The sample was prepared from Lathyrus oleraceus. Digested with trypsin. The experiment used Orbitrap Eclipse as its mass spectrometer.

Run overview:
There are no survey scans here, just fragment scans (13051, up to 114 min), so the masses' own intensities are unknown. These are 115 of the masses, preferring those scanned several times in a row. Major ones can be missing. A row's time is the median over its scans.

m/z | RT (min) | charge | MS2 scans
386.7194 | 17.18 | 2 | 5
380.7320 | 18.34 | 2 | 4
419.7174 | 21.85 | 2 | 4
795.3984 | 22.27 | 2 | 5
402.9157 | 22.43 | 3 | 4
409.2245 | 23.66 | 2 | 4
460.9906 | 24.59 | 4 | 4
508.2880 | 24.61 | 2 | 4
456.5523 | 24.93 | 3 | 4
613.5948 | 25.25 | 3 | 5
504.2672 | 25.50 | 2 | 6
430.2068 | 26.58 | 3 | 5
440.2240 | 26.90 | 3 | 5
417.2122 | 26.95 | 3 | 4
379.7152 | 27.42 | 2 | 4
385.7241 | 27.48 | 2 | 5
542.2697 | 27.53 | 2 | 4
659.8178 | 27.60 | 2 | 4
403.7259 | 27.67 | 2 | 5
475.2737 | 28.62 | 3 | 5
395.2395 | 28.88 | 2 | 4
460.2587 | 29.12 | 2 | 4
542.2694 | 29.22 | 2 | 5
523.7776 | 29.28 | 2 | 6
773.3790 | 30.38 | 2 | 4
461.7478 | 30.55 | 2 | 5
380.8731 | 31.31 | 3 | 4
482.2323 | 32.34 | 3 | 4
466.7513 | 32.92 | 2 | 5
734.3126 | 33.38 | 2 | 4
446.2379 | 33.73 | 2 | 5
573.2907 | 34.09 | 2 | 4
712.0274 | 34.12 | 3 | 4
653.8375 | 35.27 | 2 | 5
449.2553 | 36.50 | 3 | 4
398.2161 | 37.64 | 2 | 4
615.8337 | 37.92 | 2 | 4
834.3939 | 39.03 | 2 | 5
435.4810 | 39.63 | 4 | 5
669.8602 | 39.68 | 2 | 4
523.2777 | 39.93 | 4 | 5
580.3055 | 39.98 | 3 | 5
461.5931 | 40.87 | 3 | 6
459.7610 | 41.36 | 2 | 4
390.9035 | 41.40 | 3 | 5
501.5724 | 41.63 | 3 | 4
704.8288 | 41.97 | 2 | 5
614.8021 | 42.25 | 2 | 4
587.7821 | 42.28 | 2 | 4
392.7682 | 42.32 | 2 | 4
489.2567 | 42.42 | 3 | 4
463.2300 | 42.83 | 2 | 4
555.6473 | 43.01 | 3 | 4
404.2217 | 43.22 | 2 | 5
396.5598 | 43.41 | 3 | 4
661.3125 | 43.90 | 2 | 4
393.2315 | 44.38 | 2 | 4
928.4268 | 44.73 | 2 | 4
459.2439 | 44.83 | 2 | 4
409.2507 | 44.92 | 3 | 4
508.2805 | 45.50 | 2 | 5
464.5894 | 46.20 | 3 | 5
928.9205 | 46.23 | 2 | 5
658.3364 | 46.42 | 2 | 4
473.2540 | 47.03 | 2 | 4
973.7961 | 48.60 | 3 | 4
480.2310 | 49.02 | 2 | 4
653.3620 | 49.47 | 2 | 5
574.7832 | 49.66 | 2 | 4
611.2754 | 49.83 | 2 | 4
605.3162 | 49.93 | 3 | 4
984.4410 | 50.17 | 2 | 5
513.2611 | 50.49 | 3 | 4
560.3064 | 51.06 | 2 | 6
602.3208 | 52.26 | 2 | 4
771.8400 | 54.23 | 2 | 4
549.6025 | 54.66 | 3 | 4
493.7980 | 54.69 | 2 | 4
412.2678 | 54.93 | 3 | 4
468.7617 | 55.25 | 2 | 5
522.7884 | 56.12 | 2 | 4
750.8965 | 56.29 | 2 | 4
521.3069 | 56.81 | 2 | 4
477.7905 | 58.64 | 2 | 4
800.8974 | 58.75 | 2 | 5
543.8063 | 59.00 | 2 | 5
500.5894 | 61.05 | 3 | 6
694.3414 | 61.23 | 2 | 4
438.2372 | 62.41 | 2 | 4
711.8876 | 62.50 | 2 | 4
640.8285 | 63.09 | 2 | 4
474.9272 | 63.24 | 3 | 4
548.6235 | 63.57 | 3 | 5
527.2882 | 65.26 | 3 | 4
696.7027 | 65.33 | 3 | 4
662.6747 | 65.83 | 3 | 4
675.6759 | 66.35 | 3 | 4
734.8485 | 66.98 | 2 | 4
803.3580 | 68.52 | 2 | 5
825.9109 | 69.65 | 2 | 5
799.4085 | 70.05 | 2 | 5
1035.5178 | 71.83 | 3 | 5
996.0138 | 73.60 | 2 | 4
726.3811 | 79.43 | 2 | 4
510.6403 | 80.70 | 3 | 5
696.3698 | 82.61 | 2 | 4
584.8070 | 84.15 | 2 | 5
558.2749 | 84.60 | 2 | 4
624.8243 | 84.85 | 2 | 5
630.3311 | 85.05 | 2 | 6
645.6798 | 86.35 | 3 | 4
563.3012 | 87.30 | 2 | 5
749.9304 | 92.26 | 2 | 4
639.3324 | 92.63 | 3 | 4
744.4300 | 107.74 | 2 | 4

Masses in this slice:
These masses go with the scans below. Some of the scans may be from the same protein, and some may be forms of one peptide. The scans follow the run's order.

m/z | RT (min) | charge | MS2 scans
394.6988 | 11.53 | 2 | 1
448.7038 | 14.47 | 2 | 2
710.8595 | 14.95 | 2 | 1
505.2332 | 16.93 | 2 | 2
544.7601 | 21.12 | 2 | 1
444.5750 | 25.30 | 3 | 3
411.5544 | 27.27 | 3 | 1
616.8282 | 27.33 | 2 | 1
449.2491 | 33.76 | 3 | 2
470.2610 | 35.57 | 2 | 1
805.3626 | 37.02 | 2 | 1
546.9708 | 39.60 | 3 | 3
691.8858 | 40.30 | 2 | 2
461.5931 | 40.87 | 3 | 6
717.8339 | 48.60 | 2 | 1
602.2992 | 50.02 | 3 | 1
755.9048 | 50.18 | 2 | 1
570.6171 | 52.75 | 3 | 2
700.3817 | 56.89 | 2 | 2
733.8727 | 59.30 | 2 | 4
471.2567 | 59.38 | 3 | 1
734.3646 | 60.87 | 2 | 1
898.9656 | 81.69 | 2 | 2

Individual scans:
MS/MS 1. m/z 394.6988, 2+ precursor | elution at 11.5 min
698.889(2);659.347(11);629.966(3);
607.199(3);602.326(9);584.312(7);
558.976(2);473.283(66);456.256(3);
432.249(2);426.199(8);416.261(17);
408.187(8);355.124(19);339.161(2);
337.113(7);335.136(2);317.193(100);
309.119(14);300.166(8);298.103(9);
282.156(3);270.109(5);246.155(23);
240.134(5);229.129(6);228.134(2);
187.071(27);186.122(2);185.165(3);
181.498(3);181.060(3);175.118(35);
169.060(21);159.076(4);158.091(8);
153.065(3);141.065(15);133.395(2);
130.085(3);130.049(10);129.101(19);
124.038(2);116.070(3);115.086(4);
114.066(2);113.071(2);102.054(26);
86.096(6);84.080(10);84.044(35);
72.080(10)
Fragment ions:
175.118: y1
246.155: y2
317.193: y3
416.261: y4
473.283: y5
602.326: y6
659.347: y7
187.071: b2
158.091: y1-NH3
229.129: y2-NH3
300.166: y3-NH3
456.256: y5-NH3
584.312: y6-H2O
169.060: b2-H2O
298.103: b3-H2O
355.124: b4-H2O
102.054: a1
159.076: a2
228.134: internal GVA
72.080: Imm-V
84.044: Imm-E-H2O
Peptide candidates: {"EGEGVAAR": "99%"}
From: Chaperone protein ClpC, chloroplastic (P35100)

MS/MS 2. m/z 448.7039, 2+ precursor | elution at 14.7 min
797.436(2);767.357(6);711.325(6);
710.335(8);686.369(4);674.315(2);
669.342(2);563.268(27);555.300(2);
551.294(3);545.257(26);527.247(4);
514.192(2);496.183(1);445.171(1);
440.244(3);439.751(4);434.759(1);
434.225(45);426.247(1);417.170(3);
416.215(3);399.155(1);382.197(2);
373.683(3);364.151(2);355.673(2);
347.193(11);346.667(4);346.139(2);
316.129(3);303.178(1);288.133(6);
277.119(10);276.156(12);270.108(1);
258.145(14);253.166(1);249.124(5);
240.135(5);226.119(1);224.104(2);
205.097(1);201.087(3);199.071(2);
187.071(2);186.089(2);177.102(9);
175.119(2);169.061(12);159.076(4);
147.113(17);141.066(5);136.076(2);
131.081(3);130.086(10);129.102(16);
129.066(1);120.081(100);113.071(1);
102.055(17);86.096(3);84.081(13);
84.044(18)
Fragment ions:
147.113: y1
276.156: y2
347.193: y3
434.225: y4
563.268: y5
710.335: y6
355.673: y6^2+
767.357: y7
187.071: b2
129.102: y1-H2O
130.086: y1-NH3
258.145: y2-H2O
416.215: y4-H2O
545.257: y5-H2O
346.667: y6-H2O^2+
169.061: b2-H2O
316.129: b3-H2O
445.171: b4-H2O
102.055: a1
159.076: a2
177.102: internal GF-CO
201.087: internal AE
205.097: internal GF
249.124: internal FE-CO
277.119: internal FE
346.139: internal FES-H2O
364.151: internal FES
84.044: Imm-E-H2O
84.081: Imm-K-NH3
120.081: Imm-F
Peptide candidates: {"EGFESAEK": "99%"}
From: Synechocystis YCF37 (KIW84_024807, A0A9D5BD31)

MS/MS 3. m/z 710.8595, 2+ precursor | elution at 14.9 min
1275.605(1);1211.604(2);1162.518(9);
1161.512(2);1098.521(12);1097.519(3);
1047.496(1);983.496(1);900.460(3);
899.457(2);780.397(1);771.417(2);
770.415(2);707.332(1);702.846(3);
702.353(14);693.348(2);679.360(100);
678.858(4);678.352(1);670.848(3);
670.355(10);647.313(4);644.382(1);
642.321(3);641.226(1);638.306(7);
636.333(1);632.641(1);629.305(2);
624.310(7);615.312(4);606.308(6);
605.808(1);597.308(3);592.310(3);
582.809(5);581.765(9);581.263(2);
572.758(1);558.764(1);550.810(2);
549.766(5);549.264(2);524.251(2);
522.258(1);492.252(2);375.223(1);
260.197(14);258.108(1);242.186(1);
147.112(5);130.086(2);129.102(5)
Fragment ions:
147.112: y1
260.197: y2
375.223: y3
522.258: y4
258.108: b3
642.321: b6
770.415: b7
899.457: b8
1161.512: b10
581.263: b10^2+
129.102: y1-H2O
130.086: y1-NH3
242.186: y2-H2O
624.310: b6-H2O
1097.519: b10-CH4SO
678.858: precursor-CH4SO^2+
Peptide candidates: {"AGELRDKEM[+15.9949]DLK": "99%"}
From: Chaperone protein ClpC, chloroplastic (P35100)

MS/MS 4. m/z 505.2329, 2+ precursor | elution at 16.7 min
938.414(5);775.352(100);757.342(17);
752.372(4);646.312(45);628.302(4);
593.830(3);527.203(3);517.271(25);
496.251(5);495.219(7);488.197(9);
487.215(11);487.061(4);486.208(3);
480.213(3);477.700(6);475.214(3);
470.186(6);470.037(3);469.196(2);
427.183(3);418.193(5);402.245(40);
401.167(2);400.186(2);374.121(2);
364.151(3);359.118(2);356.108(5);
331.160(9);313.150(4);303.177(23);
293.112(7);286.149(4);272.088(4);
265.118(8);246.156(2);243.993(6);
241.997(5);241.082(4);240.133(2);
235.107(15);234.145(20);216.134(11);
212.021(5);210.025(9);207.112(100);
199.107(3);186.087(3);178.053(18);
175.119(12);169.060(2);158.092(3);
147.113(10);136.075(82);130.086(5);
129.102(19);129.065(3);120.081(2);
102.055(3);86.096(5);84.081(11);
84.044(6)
Fragment ions:
175.119: y1
246.156: y2
303.177: y3
402.245: y4
517.271: y5
646.312: y6
775.352: y7
938.414: y8
235.107: b2
364.151: b3
158.092: y1-NH3
286.149: y3-NH3
628.302: y6-H2O
757.342: y7-H2O
207.112: a2
129.065: internal GA
265.118: internal YE-CO
293.112: internal YE
356.108: internal EED-H2O
374.121: internal EED
401.167: internal EDVG
84.044: Imm-E-H2O
102.055: Imm-E
136.075: Imm-Y
Peptide candidates: {"AYEEDVGAR": "99%"}
From: N-acetyltransferase domain-containing protein (KIW84_074705, A0A9D4ZYH3)

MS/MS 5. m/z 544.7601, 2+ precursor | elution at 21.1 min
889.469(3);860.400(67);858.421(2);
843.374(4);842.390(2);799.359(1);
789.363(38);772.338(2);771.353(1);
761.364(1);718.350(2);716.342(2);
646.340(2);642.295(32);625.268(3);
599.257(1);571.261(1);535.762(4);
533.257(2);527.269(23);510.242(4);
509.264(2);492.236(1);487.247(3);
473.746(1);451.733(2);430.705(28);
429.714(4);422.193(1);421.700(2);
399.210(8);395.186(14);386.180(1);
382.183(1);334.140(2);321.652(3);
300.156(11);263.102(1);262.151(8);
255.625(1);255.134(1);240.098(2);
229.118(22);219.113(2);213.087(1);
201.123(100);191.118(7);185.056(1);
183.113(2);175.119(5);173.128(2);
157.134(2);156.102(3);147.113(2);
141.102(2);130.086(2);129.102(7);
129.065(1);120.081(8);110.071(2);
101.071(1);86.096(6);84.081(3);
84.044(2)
Fragment ions:
175.119: y1
262.151: y2
399.210: y3
527.269: y4
642.295: y5
321.652: y5^2+
789.363: y6
395.186: y6^2+
860.400: y7
430.705: y7^2+
487.247: y8^2+
229.118: b2
300.156: b3
382.183: y3-NH3
510.242: y4-NH3
255.134: y4-H2O^2+
255.625: y4-NH3^2+
625.268: y5-NH3
771.353: y6-H2O
772.338: y6-NH3
386.180: y6-H2O^2+
842.390: y7-H2O
843.374: y7-NH3
421.700: y7-H2O^2+
422.193: y7-NH3^2+
201.123: a2
191.118: internal AF-CO
219.113: internal AF
263.102: internal FD
334.140: internal AFD
84.044: Imm-Q-NH3
86.096: Imm-L/I
101.071: Imm-Q
110.071: Imm-H
120.081: Imm-F
Peptide candidates: {"DIAFDQHSR": "99%"}
From: RuBisCO large subunit-binding protein subunit alpha, chloroplastic (P08926)
Probably co-isolated: DDPDLGAEEK, charge 2, m/z 544.74; its peaks: y1 147.113, y5 533.257, y6 646.340, y7 761.364, y8 858.421

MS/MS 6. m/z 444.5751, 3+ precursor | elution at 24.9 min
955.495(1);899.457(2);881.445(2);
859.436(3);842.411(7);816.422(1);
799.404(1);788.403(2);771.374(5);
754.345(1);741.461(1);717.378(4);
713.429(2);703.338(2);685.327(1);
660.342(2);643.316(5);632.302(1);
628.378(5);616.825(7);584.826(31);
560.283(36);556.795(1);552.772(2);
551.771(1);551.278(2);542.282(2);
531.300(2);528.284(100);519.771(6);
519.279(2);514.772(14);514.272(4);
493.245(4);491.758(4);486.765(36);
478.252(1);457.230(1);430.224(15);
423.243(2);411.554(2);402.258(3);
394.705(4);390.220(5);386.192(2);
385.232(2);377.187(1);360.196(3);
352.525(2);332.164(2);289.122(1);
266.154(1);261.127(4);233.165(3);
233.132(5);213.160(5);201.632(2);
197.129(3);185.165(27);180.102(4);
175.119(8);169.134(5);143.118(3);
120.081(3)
Fragment ions:
175.119: y1
402.258: y3
201.632: y3^2+
531.300: y4
266.154: y4^2+
660.342: y5
788.403: y6
394.705: y6^2+
859.436: y7
430.224: y7^2+
486.765: y8^2+
560.283: y9^2+
616.825: y10^2+
411.554: y10^3+
213.160: b2
360.196: b3
385.232: y3-NH3
514.272: y4-NH3
643.316: y5-NH3
771.374: y6-NH3
386.192: y6-NH3^2+
842.411: y7-NH3
955.495: y8-NH3
478.252: y8-NH3^2+
528.284: y9-CH4SO^2+
551.278: y9-H2O^2+
551.771: y9-NH3^2+
584.826: y10-CH4SO^2+
185.165: a2
423.243: precursor-CH4SO^3+
233.132: internal IM[+15.9949]-CO
261.127: internal IM[+15.9949]
332.164: internal M[+15.9949]LA
Peptide candidates: {"VIM[+15.9949]LAQEEARR": "99%"}
From: Chaperone protein ClpC, chloroplastic (P35100)

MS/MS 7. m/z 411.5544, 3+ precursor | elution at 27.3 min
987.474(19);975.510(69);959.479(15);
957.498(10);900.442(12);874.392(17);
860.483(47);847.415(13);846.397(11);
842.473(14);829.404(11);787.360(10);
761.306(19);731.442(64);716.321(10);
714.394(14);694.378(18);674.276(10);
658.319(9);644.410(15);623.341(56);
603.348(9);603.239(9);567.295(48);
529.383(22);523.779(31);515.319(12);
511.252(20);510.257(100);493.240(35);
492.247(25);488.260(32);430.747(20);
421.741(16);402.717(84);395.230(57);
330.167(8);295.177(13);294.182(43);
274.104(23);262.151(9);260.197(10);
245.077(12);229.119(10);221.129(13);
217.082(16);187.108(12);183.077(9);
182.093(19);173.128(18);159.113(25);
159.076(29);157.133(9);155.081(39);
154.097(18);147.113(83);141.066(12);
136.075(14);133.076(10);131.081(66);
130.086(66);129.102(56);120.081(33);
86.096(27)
Fragment ions:
147.113: y1
260.197: y2
529.383: y4
644.410: y5
731.442: y6
860.483: y7
430.747: y7^2+
975.510: y8
488.260: y8^2+
523.779: y9^2+
567.295: y10^2+
187.108: b2
129.102: y1-H2O
130.086: y1-NH3
842.473: y7-H2O
421.741: y7-H2O^2+
957.498: y8-H2O
159.113: a2
274.104: internal SAD
86.096: Imm-L/I
Peptide candidates: {"VSADESDRLLK": "99%"}
From: Chaperone protein ClpC, chloroplastic (P35100)
Probably co-isolated: QALDTFK, charge 2, m/z 411.72; its peaks: y2 294.182, y3 395.230, y4 510.257, y5 623.341, y6 694.378

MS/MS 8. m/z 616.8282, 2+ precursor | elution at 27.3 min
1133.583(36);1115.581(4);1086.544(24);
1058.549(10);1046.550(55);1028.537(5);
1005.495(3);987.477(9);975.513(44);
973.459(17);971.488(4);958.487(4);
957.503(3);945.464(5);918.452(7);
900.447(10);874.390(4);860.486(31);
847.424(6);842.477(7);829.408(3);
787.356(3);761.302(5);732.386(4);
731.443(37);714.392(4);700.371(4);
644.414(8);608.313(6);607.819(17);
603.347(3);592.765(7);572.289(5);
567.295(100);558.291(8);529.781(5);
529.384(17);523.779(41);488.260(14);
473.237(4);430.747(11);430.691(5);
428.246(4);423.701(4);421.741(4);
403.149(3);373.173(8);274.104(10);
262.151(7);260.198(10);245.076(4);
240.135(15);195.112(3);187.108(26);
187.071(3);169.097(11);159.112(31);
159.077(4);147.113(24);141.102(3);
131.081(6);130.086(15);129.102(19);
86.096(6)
The same neutral mass as scan 7, at another charge and at about the same time. The peaks in common include scan 7's y5, y6, y7, y7^2+, y8, y8^2+, y9^2+ and y10^2+.
Fragment ions:
147.113: y1
260.198: y2
529.384: y4
644.414: y5
731.443: y6
860.486: y7
430.747: y7^2+
975.513: y8
488.260: y8^2+
1046.550: y9
523.779: y9^2+
1133.583: y10
567.295: y10^2+
187.108: b2
373.173: b4
430.691: b8^2+
973.459: b9
1086.544: b10
129.102: y1-H2O
130.086: y1-NH3
842.477: y7-H2O
421.741: y7-H2O^2+
957.503: y8-H2O
958.487: y8-NH3
1028.537: y9-H2O
1115.581: y10-H2O
558.291: y10-H2O^2+
169.097: b2-H2O
240.135: b3-H2O
159.112: a2
945.464: a9
1058.549: a10
607.819: precursor-H2O^2+
608.313: precursor-NH3^2+
131.081: internal SA-CO
159.077: internal SA
187.071: internal AD
245.076: internal DE
274.104: internal SAD
403.149: internal SADE
86.096: Imm-L/I
Peptide candidates: {"VSADESDRLLK": "99%"}
From: Chaperone protein ClpC, chloroplastic (P35100)

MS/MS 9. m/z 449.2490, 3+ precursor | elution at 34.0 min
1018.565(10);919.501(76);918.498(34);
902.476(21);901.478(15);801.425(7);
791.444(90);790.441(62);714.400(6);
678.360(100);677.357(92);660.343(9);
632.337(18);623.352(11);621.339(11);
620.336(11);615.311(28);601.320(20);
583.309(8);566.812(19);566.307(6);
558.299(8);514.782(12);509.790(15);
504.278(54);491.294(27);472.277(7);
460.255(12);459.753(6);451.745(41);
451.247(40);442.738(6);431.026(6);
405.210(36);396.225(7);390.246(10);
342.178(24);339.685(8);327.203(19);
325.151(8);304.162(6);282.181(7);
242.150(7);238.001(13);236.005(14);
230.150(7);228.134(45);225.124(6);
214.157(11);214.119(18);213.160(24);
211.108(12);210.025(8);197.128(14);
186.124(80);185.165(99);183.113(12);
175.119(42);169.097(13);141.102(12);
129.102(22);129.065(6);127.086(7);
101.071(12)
Fragment ions:
175.119: y1
304.162: y2
405.210: y3
504.278: y4
632.337: y5
230.150: b2
472.277: b4
601.320: b5
714.400: b6
615.311: y5-NH3
583.309: b5-H2O
101.071: Imm-Q
Peptide candidates: {"TKEIELQVTER": "99%"}
From: Chaperone protein ClpC, chloroplastic (P35100)

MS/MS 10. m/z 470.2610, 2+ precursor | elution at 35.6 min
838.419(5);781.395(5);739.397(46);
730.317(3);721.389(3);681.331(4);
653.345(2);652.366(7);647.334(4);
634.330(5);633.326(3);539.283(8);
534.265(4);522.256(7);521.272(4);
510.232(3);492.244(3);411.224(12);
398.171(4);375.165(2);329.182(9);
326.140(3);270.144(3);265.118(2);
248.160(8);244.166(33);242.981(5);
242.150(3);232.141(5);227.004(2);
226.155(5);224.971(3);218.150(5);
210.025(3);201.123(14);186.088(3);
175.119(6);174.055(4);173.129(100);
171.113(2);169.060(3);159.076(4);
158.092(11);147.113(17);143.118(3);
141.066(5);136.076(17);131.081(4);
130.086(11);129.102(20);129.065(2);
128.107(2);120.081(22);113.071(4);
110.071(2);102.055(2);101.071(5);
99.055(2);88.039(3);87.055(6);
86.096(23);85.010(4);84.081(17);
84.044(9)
Fragment ions:
147.113: y1
248.160: y2
411.224: y3
539.283: y4
270.144: y4^2+
652.366: y5
739.397: y6
201.123: b2
129.102: y1-H2O
130.086: y1-NH3
521.272: y4-H2O
522.256: y4-NH3
721.389: y6-H2O
173.129: a2
242.150: internal LQ
265.118: internal YT
329.182: internal SLQ
492.244: internal SLQY
84.044: Imm-Q-NH3
84.081: Imm-K-NH3
86.096: Imm-L/I
101.071: Imm-Q
136.076: Imm-Y
Peptide candidates: {"SLSLQYTK": "99%"}
From: Protein TAB2 chloroplastic (KIW84_055830, A0A9D4X182)

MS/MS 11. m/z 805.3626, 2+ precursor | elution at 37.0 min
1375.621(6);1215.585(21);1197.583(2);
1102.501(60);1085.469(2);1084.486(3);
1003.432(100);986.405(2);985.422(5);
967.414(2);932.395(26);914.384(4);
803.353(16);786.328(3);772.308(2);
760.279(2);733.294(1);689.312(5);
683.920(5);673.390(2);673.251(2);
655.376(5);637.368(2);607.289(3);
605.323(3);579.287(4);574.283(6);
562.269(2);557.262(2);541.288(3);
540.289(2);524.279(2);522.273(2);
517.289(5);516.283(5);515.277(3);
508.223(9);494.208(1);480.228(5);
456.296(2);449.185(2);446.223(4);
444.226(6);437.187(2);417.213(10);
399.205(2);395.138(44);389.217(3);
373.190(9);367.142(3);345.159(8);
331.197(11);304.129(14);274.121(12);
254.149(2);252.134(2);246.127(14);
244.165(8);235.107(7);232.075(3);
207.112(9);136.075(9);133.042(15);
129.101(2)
Fragment ions:
244.165: y2
331.197: y3
446.223: y4
574.283: y5
689.312: y6
803.353: y7
932.395: y8
1003.432: y9
1102.501: y10
1215.585: y11
1375.621: y12
235.107: b2
395.138: b3
508.223: b4
607.289: b5
129.101: y1-H2O
557.262: y5-NH3
786.328: y7-NH3
914.384: y8-H2O
985.422: y9-H2O
986.405: y9-NH3
1084.486: y10-H2O
1085.469: y10-NH3
1197.583: y11-H2O
207.112: a2
367.142: a3
480.228: a4
232.075: internal AC[+57.0215]
246.127: internal C[+57.0215]L-CO
274.121: internal C[+57.0215]L
345.159: internal AC[+57.0215]L
373.190: internal C[+57.0215]LV
444.226: internal AC[+57.0215]LV
133.042: Imm-C(cam)
136.075: Imm-Y
Peptide candidates: {"YAC[+57.0215]LVAENDQDSPK": "99%"}
From: N-acetyltransferase domain-containing protein (KIW84_074705, A0A9D4ZYH3)

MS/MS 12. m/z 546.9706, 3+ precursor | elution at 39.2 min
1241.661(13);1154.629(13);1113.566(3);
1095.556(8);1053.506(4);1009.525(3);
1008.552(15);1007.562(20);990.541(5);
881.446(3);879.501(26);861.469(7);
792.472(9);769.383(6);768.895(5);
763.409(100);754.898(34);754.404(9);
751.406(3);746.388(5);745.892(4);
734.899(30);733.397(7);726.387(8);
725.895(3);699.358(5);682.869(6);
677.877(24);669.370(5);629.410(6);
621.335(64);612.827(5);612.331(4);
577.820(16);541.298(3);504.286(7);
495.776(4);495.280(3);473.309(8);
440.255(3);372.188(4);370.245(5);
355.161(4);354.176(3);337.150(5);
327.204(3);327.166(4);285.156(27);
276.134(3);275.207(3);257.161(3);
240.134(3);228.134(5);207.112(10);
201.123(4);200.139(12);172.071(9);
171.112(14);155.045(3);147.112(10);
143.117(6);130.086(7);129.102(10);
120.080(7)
Fragment ions:
147.112: y1
275.207: y2
473.309: y4
629.410: y5
792.472: y6
879.501: y7
440.255: y7^2+
1007.562: y8
504.286: y8^2+
1154.629: y9
577.820: y9^2+
1241.661: y10
621.335: y10^2+
677.877: y11^2+
734.899: y12^2+
763.409: y13^2+
171.112: b2
285.156: b3
129.102: y1-H2O
130.086: y1-NH3
990.541: y8-NH3
495.280: y8-H2O^2+
495.776: y8-NH3^2+
612.331: y10-H2O^2+
612.827: y10-NH3^2+
669.370: y11-NH3^2+
725.895: y12-H2O^2+
726.387: y12-NH3^2+
754.404: y13-H2O^2+
754.898: y13-NH3^2+
143.117: a2
257.161: a3
541.298: precursor-NH3^3+
172.071: internal GN
200.139: internal NL-CO
201.123: internal LS
228.134: internal NL
276.134: internal FQ
327.204: internal PTK
372.188: internal GNLS
120.080: Imm-F
Peptide candidates: {"IGNLSFQSYRPTKK": "99%"}
From: Cytochrome f (petA, P00155)

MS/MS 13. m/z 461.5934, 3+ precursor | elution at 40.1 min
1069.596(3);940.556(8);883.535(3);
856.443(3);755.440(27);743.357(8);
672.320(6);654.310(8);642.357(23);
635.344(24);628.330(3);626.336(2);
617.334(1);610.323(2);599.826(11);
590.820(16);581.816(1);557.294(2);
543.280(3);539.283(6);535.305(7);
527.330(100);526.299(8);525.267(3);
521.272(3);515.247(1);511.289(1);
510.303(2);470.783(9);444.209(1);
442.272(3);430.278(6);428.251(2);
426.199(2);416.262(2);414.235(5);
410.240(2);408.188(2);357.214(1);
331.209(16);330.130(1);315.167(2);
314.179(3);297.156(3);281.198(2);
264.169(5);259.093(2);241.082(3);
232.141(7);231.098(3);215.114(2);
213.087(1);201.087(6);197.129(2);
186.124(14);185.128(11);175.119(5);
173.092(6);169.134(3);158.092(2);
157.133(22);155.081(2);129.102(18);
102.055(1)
Fragment ions:
175.119: y1
232.141: y2
331.209: y3
430.278: y4
527.330: y5
264.169: y5^2+
642.357: y6
755.440: y7
883.535: y8
442.272: y8^2+
940.556: y9
470.783: y9^2+
1069.596: y10
535.305: y10^2+
599.826: y11^2+
635.344: y12^2+
185.128: b2
628.330: b6
856.443: b8
158.092: y1-NH3
215.114: y2-NH3
314.179: y3-NH3
510.303: y5-NH3
526.299: y10-H2O^2+
590.820: y11-H2O^2+
626.336: y12-H2O^2+
610.323: b6-H2O
157.133: a2
169.134: internal PV-CO
173.092: internal AE-CO
186.124: internal GK
197.129: internal PV
201.087: internal AE
213.087: internal DP
231.098: internal EE-CO
241.082: internal EE-H2O
259.093: internal EE
297.156: internal EGK-H2O
315.167: internal EGK
330.130: internal AEE
357.214: internal KLD
414.235: internal GKLD
428.251: internal EGKL
444.209: internal EEGK
102.055: Imm-E
Peptide candidates: {"LAEEGKLDPVVGR": "99%"}
From: Chaperone protein ClpC, chloroplastic (P35100)

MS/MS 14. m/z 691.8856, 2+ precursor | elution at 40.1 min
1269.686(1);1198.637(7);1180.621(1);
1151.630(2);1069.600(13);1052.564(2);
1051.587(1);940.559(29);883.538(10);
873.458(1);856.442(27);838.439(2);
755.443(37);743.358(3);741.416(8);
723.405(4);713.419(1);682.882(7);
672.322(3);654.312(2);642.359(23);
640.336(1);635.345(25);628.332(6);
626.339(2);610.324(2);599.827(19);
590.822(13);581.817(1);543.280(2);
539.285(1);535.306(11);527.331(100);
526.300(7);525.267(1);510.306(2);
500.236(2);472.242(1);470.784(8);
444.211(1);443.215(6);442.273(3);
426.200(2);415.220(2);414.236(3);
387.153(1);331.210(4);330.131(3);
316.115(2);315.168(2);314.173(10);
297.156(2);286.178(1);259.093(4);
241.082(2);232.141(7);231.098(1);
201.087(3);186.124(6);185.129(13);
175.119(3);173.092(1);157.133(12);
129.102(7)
Same neutral mass as scan 13, in a different charge state and at about the same time. Shared peaks include that scan's y8, y8^2+, y9, y9^2+, y10, y10^2+, y11^2+ and y12^2+.
Fragment ions:
175.119: y1
232.141: y2
331.210: y3
527.331: y5
642.359: y6
755.443: y7
883.538: y8
442.273: y8^2+
940.559: y9
470.784: y9^2+
1069.600: y10
535.306: y10^2+
1198.637: y11
599.827: y11^2+
1269.686: y12
635.345: y12^2+
185.129: b2
314.173: b3
443.215: b4
500.236: b5
628.332: b6
741.416: b7
856.442: b8
1052.564: b10
1151.630: b11
510.306: y5-NH3
1051.587: y10-H2O
526.300: y10-H2O^2+
590.822: y11-H2O^2+
626.339: y12-H2O^2+
610.324: b6-H2O
723.405: b7-H2O
838.439: b8-H2O
157.133: a2
286.178: a3
415.220: a4
472.242: a5
713.419: a7
682.882: precursor-H2O^2+
173.092: internal AE-CO
186.124: internal GK
201.087: internal AE
231.098: internal EE-CO
241.082: internal EE-H2O
259.093: internal EE
297.156: internal EGK-H2O
315.168: internal EGK
316.115: internal EEG
330.131: internal AEE
387.153: internal AEEG
414.236: internal GKLD
444.211: internal EEGK
Peptide candidates: {"LAEEGKLDPVVGR": "99%"}
From: Chaperone protein ClpC, chloroplastic (P35100)

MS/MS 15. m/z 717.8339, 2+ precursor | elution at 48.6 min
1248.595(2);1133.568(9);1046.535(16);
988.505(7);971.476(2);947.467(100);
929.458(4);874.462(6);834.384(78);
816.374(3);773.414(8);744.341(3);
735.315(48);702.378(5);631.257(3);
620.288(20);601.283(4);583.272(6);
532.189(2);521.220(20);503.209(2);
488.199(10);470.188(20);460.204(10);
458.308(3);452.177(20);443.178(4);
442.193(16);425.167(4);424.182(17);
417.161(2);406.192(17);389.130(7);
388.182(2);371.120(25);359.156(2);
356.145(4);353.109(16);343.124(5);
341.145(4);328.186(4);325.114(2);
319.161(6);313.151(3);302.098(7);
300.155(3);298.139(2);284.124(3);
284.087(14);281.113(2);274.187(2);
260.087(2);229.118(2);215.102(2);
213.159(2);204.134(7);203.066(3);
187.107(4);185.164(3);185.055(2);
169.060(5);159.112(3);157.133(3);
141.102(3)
Fragment ions:
204.134: y2
319.161: y3
406.192: y4
521.220: y5
620.288: y6
735.315: y7
834.384: y8
947.467: y9
1046.535: y10
1133.568: y11
1248.595: y12
302.098: b3
389.130: b4
488.199: b5
601.283: b6
187.107: y2-NH3
388.182: y4-H2O
503.209: y5-H2O
359.156: y7-H2O^2+
816.374: y8-H2O
929.458: y9-H2O
169.060: b2-H2O
284.087: b3-H2O
371.120: b4-H2O
470.188: b5-H2O
583.272: b6-H2O
460.204: a5
185.055: internal DS-H2O
185.164: internal VI-CO
203.066: internal DS
213.159: internal VI
215.102: internal VD
260.087: internal GDS
328.186: internal IVD
417.161: internal DVDS
Peptide candidates: {"EGDSVIVDVDSDGK": "99%"}
From: Chaperone protein ClpC, chloroplastic (P35100)
Probably co-isolated: ALDM[+15.9949]NTAEDAIVR, charge 2, m/z 717.85; its peaks: y2 274.187, b3 300.155, y4 458.308, y6 702.378, y7 773.414, y8 874.462, y9 988.505

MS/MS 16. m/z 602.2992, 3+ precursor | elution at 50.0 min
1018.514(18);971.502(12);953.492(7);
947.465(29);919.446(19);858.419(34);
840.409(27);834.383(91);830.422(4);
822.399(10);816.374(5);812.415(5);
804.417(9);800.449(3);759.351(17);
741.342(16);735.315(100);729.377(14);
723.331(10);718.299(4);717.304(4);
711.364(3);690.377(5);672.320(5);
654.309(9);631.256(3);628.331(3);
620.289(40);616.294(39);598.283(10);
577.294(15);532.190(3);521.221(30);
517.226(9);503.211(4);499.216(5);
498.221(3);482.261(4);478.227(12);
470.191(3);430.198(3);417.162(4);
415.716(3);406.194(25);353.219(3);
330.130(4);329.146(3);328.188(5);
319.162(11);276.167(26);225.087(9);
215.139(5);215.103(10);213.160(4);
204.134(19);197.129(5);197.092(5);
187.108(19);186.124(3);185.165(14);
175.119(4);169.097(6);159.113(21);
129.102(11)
Against scan 15, this peptide measures about 370.22 Da heavier. Shared peaks include scan 15's y2, y3, y4, y5, y6, y7, y8 and y9. Moved by the same mass: scan 15's b3 to 672.320 (b6 here), b4 to 759.351 (b7 here), b5 to 858.419 (b8 here), b6 to 971.502 (b9 here).
Fragment ions:
204.134: y2
319.162: y3
406.194: y4
521.221: y5
620.289: y6
735.315: y7
834.383: y8
947.465: y9
672.320: b6
759.351: b7
858.419: b8
971.502: b9
129.102: y1-H2O
186.124: y2-H2O
187.108: y2-NH3
503.211: y5-H2O
717.304: y7-H2O
816.374: y8-H2O
616.294: y12-NH3^2+
353.219: b3-H2O
482.261: b4-H2O
654.309: b6-H2O
741.342: b7-H2O
840.409: b8-H2O
953.492: b9-H2O
215.139: a2
830.422: a8
185.165: internal VI-CO
213.160: internal VI
215.103: internal VD
328.188: internal IVD
330.130: internal DVD
417.162: internal DVDS
Peptide candidates: {"EIKEGDSVIVDVDSDGK": "99%"}
From: Chaperone protein ClpC, chloroplastic (P35100)

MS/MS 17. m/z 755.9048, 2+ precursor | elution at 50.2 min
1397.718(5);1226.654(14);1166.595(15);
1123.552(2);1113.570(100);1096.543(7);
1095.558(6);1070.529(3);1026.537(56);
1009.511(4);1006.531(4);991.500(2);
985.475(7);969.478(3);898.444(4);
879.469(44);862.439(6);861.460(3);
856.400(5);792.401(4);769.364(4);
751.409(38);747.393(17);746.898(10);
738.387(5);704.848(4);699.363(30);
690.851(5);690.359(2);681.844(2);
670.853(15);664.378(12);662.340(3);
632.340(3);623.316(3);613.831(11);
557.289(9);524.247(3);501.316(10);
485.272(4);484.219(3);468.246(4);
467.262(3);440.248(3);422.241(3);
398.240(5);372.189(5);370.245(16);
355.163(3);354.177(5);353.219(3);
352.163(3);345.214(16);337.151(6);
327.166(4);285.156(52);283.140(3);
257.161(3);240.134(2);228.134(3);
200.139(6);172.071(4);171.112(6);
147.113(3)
Compared with scan 12, the neutral mass is about 128.09 Da lighter. The peaks in common include that scan's b2, b3 and y1. Moved by the same mass: that scan's y4 to 345.214 (y3 here), y5 to 501.316 (y4 here), y6 to 664.378 (y5 here), y7 to 751.409 (y6 here), y8 to 879.469 (y7 here).
Fragment ions:
147.113: y1
345.214: y3
501.316: y4
664.378: y5
751.409: y6
879.469: y7
1026.537: y8
1113.570: y9
557.289: y9^2+
1226.654: y10
613.831: y10^2+
670.853: y11^2+
1397.718: y12
699.363: y12^2+
171.112: b2
285.156: b3
398.240: b4
485.272: b5
632.340: b6
1166.595: b10
861.460: y7-H2O
862.439: y7-NH3
1009.511: y8-NH3
1095.558: y9-H2O
1096.543: y9-NH3
662.340: y11-NH3^2+
690.359: y12-H2O^2+
690.851: y12-NH3^2+
467.262: b5-H2O
468.246: b5-NH3
623.316: b11-H2O^2+
257.161: a3
370.245: a4
746.898: precursor-H2O^2+
747.393: precursor-NH3^2+
172.071: internal GN
200.139: internal NL-CO
228.134: internal NL
372.189: internal GNLS
Peptide candidates: {"IGNLSFQSYRPTK": "99%"}
From: Cytochrome f (petA, P00155)

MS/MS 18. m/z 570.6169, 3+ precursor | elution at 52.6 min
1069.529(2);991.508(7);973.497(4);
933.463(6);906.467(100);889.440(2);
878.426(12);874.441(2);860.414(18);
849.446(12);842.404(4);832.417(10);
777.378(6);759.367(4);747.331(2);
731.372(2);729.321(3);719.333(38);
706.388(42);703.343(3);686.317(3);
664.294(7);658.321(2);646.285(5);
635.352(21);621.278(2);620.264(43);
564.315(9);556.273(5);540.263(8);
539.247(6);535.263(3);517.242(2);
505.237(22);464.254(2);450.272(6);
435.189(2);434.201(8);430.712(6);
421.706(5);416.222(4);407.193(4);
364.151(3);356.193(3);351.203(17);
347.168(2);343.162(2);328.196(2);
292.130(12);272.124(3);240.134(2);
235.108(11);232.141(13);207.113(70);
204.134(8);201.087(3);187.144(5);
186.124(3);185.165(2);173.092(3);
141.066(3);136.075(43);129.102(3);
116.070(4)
Fragment ions:
232.141: y2
347.168: y3
434.201: y4
505.237: y5
620.264: y6
719.333: y7
832.417: y8
933.463: y9
664.294: b6
777.378: b7
878.426: b8
991.508: b9
240.134: b2-H2O
517.242: b5-H2O
646.285: b6-H2O
759.367: b7-H2O
860.414: b8-H2O
430.712: b8-H2O^2+
973.497: b9-H2O
136.075: Imm-Y
Peptide candidates: {"EKGGYEITIVDASDGR": "99%"}
From: a variant or close relative of Cytochrome f (petA, P00155)

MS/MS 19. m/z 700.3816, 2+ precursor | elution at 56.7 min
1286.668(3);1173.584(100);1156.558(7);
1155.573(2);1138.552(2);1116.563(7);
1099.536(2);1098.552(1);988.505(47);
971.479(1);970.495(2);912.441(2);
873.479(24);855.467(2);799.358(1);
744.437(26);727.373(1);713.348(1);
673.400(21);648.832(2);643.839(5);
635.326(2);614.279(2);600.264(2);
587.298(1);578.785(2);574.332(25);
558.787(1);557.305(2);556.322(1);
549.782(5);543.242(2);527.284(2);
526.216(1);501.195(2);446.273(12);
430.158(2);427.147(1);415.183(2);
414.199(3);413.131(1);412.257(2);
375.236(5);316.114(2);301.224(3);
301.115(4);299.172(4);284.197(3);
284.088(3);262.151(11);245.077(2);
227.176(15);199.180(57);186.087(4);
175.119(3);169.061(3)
Fragment ions:
175.119: y1
262.151: y2
375.236: y3
446.273: y4
574.332: y5
673.400: y6
744.437: y7
873.479: y8
988.505: y9
1116.563: y10
558.787: y10^2+
1173.584: y11
587.298: y11^2+
1286.668: y12
643.839: y12^2+
227.176: b2
284.197: b3
412.257: b4
527.284: b5
556.322: y5-H2O
557.305: y5-NH3
855.467: y8-H2O
970.495: y9-H2O
971.479: y9-NH3
1098.552: y10-H2O
1099.536: y10-NH3
549.782: y10-H2O^2+
1155.573: y11-H2O
1156.558: y11-NH3
578.785: y11-NH3^2+
635.326: y12-NH3^2+
199.180: a2
186.087: internal GQ
245.077: internal DE
299.172: internal IGQ
301.115: internal GQD
316.114: internal DEA
414.199: internal IGQD
415.183: internal DEAV
430.158: internal GQDE
Peptide candidates: {"IIGQDEAVQAISR": "99%"}
From: Chaperone protein ClpC, chloroplastic (P35100)

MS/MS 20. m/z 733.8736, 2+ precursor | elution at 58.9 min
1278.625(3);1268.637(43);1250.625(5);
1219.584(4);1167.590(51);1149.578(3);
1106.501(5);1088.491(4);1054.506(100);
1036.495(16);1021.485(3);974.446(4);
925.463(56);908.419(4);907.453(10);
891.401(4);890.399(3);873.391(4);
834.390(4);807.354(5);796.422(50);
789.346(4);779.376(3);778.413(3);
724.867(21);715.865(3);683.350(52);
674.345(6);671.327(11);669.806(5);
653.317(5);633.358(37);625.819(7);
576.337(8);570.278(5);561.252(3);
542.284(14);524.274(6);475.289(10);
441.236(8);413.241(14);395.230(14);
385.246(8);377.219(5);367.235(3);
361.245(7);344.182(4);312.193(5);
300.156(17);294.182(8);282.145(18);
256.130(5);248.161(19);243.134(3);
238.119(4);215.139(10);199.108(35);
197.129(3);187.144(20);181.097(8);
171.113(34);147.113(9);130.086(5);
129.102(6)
Fragment ions:
147.113: y1
248.161: y2
361.245: y3
475.289: y4
576.337: y5
633.358: y6
796.422: y7
925.463: y8
1054.506: y9
1167.590: y10
1268.637: y11
683.350: y12^2+
199.108: b2
300.156: b3
413.241: b4
542.284: b5
671.327: b6
834.390: b7
1106.501: b10
1219.584: b11
129.102: y1-H2O
130.086: y1-NH3
778.413: y7-H2O
907.453: y8-H2O
1036.495: y9-H2O
1149.578: y10-H2O
1250.625: y11-H2O
625.819: y11-H2O^2+
674.345: y12-H2O^2+
181.097: b2-H2O
282.145: b3-H2O
395.230: b4-H2O
524.274: b5-H2O
653.317: b6-H2O
974.446: b9-H2O
1088.491: b10-H2O
171.113: a2
385.246: a4
724.867: precursor-H2O^2+
187.144: internal TL-CO
197.129: internal TL-H2O
215.139: internal TL
243.134: internal LE
294.182: internal PTL-H2O
312.193: internal PTL
344.182: internal TLE
441.236: internal PTLE
570.278: internal PTLEE
Peptide candidates: {"TPTLEEYGTNLTK": "99%"}
From: Chaperone protein ClpC, chloroplastic (P35100)

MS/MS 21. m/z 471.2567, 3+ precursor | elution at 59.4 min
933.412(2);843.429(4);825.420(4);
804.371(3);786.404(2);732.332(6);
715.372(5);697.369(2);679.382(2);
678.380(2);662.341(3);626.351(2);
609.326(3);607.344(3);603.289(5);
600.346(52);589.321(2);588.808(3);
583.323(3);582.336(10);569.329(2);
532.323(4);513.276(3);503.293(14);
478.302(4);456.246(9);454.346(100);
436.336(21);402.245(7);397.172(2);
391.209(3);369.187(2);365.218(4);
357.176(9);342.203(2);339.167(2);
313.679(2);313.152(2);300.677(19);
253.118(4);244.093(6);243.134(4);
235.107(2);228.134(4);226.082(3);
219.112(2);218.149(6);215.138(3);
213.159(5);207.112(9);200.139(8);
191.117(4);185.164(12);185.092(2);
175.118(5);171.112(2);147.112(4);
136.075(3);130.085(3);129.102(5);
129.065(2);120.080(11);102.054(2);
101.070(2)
Fragment ions:
175.118: y1
402.245: y3
503.293: y4
600.346: y5
300.677: y5^2+
715.372: y6
786.404: y7
843.429: y8
213.159: b2
342.203: b3
456.246: b4
569.329: b5
626.351: b6
582.336: y5-H2O
583.323: y5-NH3
825.420: y8-H2O
609.326: b6-NH3
679.382: b7-H2O
185.164: a2
244.093: internal GAD
313.152: internal PTN
339.167: internal LEN-H2O
357.176: internal LEN
102.054: Imm-E
Peptide candidates: {"VLENLGADPTNIR": "99%"}
From: Chaperone protein ClpC, chloroplastic (P35100)
Probably co-isolated: SFRPDEAELFAK, charge 3, m/z 470.57; its peaks: y1 147.112, y2 218.149, b2 235.107, y3 365.218, b3 391.209, y4 478.302, b5 603.289, y5 607.344, y6 678.380, b6 732.332

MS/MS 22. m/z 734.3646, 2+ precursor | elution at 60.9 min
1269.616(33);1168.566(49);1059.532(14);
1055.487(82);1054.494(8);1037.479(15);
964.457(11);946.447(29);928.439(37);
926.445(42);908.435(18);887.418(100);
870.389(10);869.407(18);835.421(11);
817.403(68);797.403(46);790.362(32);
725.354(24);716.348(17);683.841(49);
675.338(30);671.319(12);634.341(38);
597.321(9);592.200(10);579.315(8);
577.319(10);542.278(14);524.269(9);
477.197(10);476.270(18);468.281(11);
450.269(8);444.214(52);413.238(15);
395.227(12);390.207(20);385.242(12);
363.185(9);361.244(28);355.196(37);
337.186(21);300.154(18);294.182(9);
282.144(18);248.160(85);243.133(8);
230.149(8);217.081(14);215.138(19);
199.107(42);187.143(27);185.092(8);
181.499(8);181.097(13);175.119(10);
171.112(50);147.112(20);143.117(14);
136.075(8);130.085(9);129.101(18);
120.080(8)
Relative to scan 20, this peptide measures about 0.98 Da heavier. Shared peaks include scan 20's b2, b3, b4, b5, b6, y1, y2 and y3. Moved by the same mass: scan 20's y4 to 476.270, y5 to 577.319, y6 to 634.341, y7 to 797.403, y8 to 926.445.
Fragment ions:
147.112: y1
248.160: y2
361.244: y3
476.270: y4
577.319: y5
634.341: y6
797.403: y7
926.445: y8
1055.487: y9
1168.566: y10
1269.616: y11
683.841: y12^2+
199.107: b2
300.154: b3
413.238: b4
542.278: b5
671.319: b6
129.101: y1-H2O
130.085: y1-NH3
230.149: y2-H2O
908.435: y8-H2O
1037.479: y9-H2O
181.097: b2-H2O
282.144: b3-H2O
395.227: b4-H2O
524.269: b5-H2O
171.112: a2
385.242: a4
725.354: precursor-H2O^2+
187.143: internal TL-CO
215.138: internal TL
217.081: internal TN[+0.9840]
243.133: internal LE
136.075: Imm-Y
Peptide candidates: {"TPTLEEYGTN[+0.9840]LTK": "99%"}
From: Chaperone protein ClpC, chloroplastic (P35100)

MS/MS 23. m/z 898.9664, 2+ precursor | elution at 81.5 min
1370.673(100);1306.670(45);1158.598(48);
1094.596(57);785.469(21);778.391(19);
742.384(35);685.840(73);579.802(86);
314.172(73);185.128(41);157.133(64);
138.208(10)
Fragment ions:
785.469: y8
1158.598: y11
579.802: y11^2+
1370.673: y13
685.840: y13^2+
742.384: y14^2+
185.128: b2
314.172: b3
1094.596: y11-CH4SO
1306.670: y13-CH4SO
157.133: a2
Peptide candidates: {"AIELPDPM[+15.9949]ENAGAALIR": "90%"}
From: RuBisCO large subunit-binding protein subunit alpha, chloroplastic (P08926)

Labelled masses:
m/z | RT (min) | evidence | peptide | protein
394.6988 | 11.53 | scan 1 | EGEGVAAR | Chaperone protein ClpC, chloroplastic (P35100)
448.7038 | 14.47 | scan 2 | EGFESAEK | Synechocystis YCF37 (A0A9D5BD31)
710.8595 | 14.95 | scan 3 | AGELRDKEM[+15.9949]DLK | Chaperone protein ClpC, chloroplastic (P35100)
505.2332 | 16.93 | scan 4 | AYEEDVGAR | N-acetyltransferase domain-containing protein (A0A9D4ZYH3)
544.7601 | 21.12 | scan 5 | DIAFDQHSR | RuBisCO large subunit-binding protein subunit alpha, chloroplastic (P08926)
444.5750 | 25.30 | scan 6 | VIM[+15.9949]LAQEEARR | Chaperone protein ClpC, chloroplastic (P35100)
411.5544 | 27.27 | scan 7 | VSADESDRLLK | Chaperone protein ClpC, chloroplastic (P35100)
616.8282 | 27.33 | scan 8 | VSADESDRLLK | Chaperone protein ClpC, chloroplastic (P35100)
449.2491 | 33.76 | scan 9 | TKEIELQVTER | Chaperone protein ClpC, chloroplastic (P35100)
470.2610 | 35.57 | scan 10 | SLSLQYTK | Protein TAB2 chloroplastic (A0A9D4X182)
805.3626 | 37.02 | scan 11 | YAC[+57.0215]LVAENDQDSPK | N-acetyltransferase domain-containing protein (A0A9D4ZYH3)
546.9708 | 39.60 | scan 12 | IGNLSFQSYRPTKK | petA
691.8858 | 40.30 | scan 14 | LAEEGKLDPVVGR | Chaperone protein ClpC, chloroplastic (P35100)
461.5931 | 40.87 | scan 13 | LAEEGKLDPVVGR | Chaperone protein ClpC, chloroplastic (P35100)
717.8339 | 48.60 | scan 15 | EGDSVIVDVDSDGK | Chaperone protein ClpC, chloroplastic (P35100)
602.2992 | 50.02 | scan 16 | EIKEGDSVIVDVDSDGK | Chaperone protein ClpC, chloroplastic (P35100)
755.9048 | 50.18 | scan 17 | IGNLSFQSYRPTK | petA
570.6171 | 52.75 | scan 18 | EKGGYEITIVDASDGR | a variant or close relative of petA
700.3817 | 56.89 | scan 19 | IIGQDEAVQAISR | Chaperone protein ClpC, chloroplastic (P35100)
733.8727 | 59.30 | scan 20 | TPTLEEYGTNLTK | Chaperone protein ClpC, chloroplastic (P35100)
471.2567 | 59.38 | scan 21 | VLENLGADPTNIR | Chaperone protein ClpC, chloroplastic (P35100)
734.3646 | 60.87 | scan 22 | TPTLEEYGTN[+0.9840]LTK | Chaperone protein ClpC, chloroplastic (P35100)
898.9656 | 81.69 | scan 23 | AIELPDPM[+15.9949]ENAGAALIR | RuBisCO large subunit-binding protein subunit alpha, chloroplastic (P08926)

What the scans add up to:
- Scans 1, 3, 6, 7, 8, 9, 13, 14, 15, 16, 19, 20, 21 and 22: 11 peptides of Chaperone protein ClpC, chloroplastic (P35100). These scans cover residues 102-112, 205-225, 252-277, 531-542, 589-599, 608-620, 837-847 and 886-902 of its 922 residues.
- Scans 4 and 11: 2 peptides of N-acetyltransferase domain-containing protein (KIW84_074705, A0A9D4ZYH3). These scans cover residues 151-164 and 232-240 of its 278 residues.
- Scans 5 and 23: 2 peptides of RuBisCO large subunit-binding protein subunit alpha, chloroplastic (P08926). These scans cover residues 51-59 and 104-120 of its 587 residues.
- Scans 12, 17 and 18: 3 peptides of Cytochrome f (petA, P00155) or of its close relatives.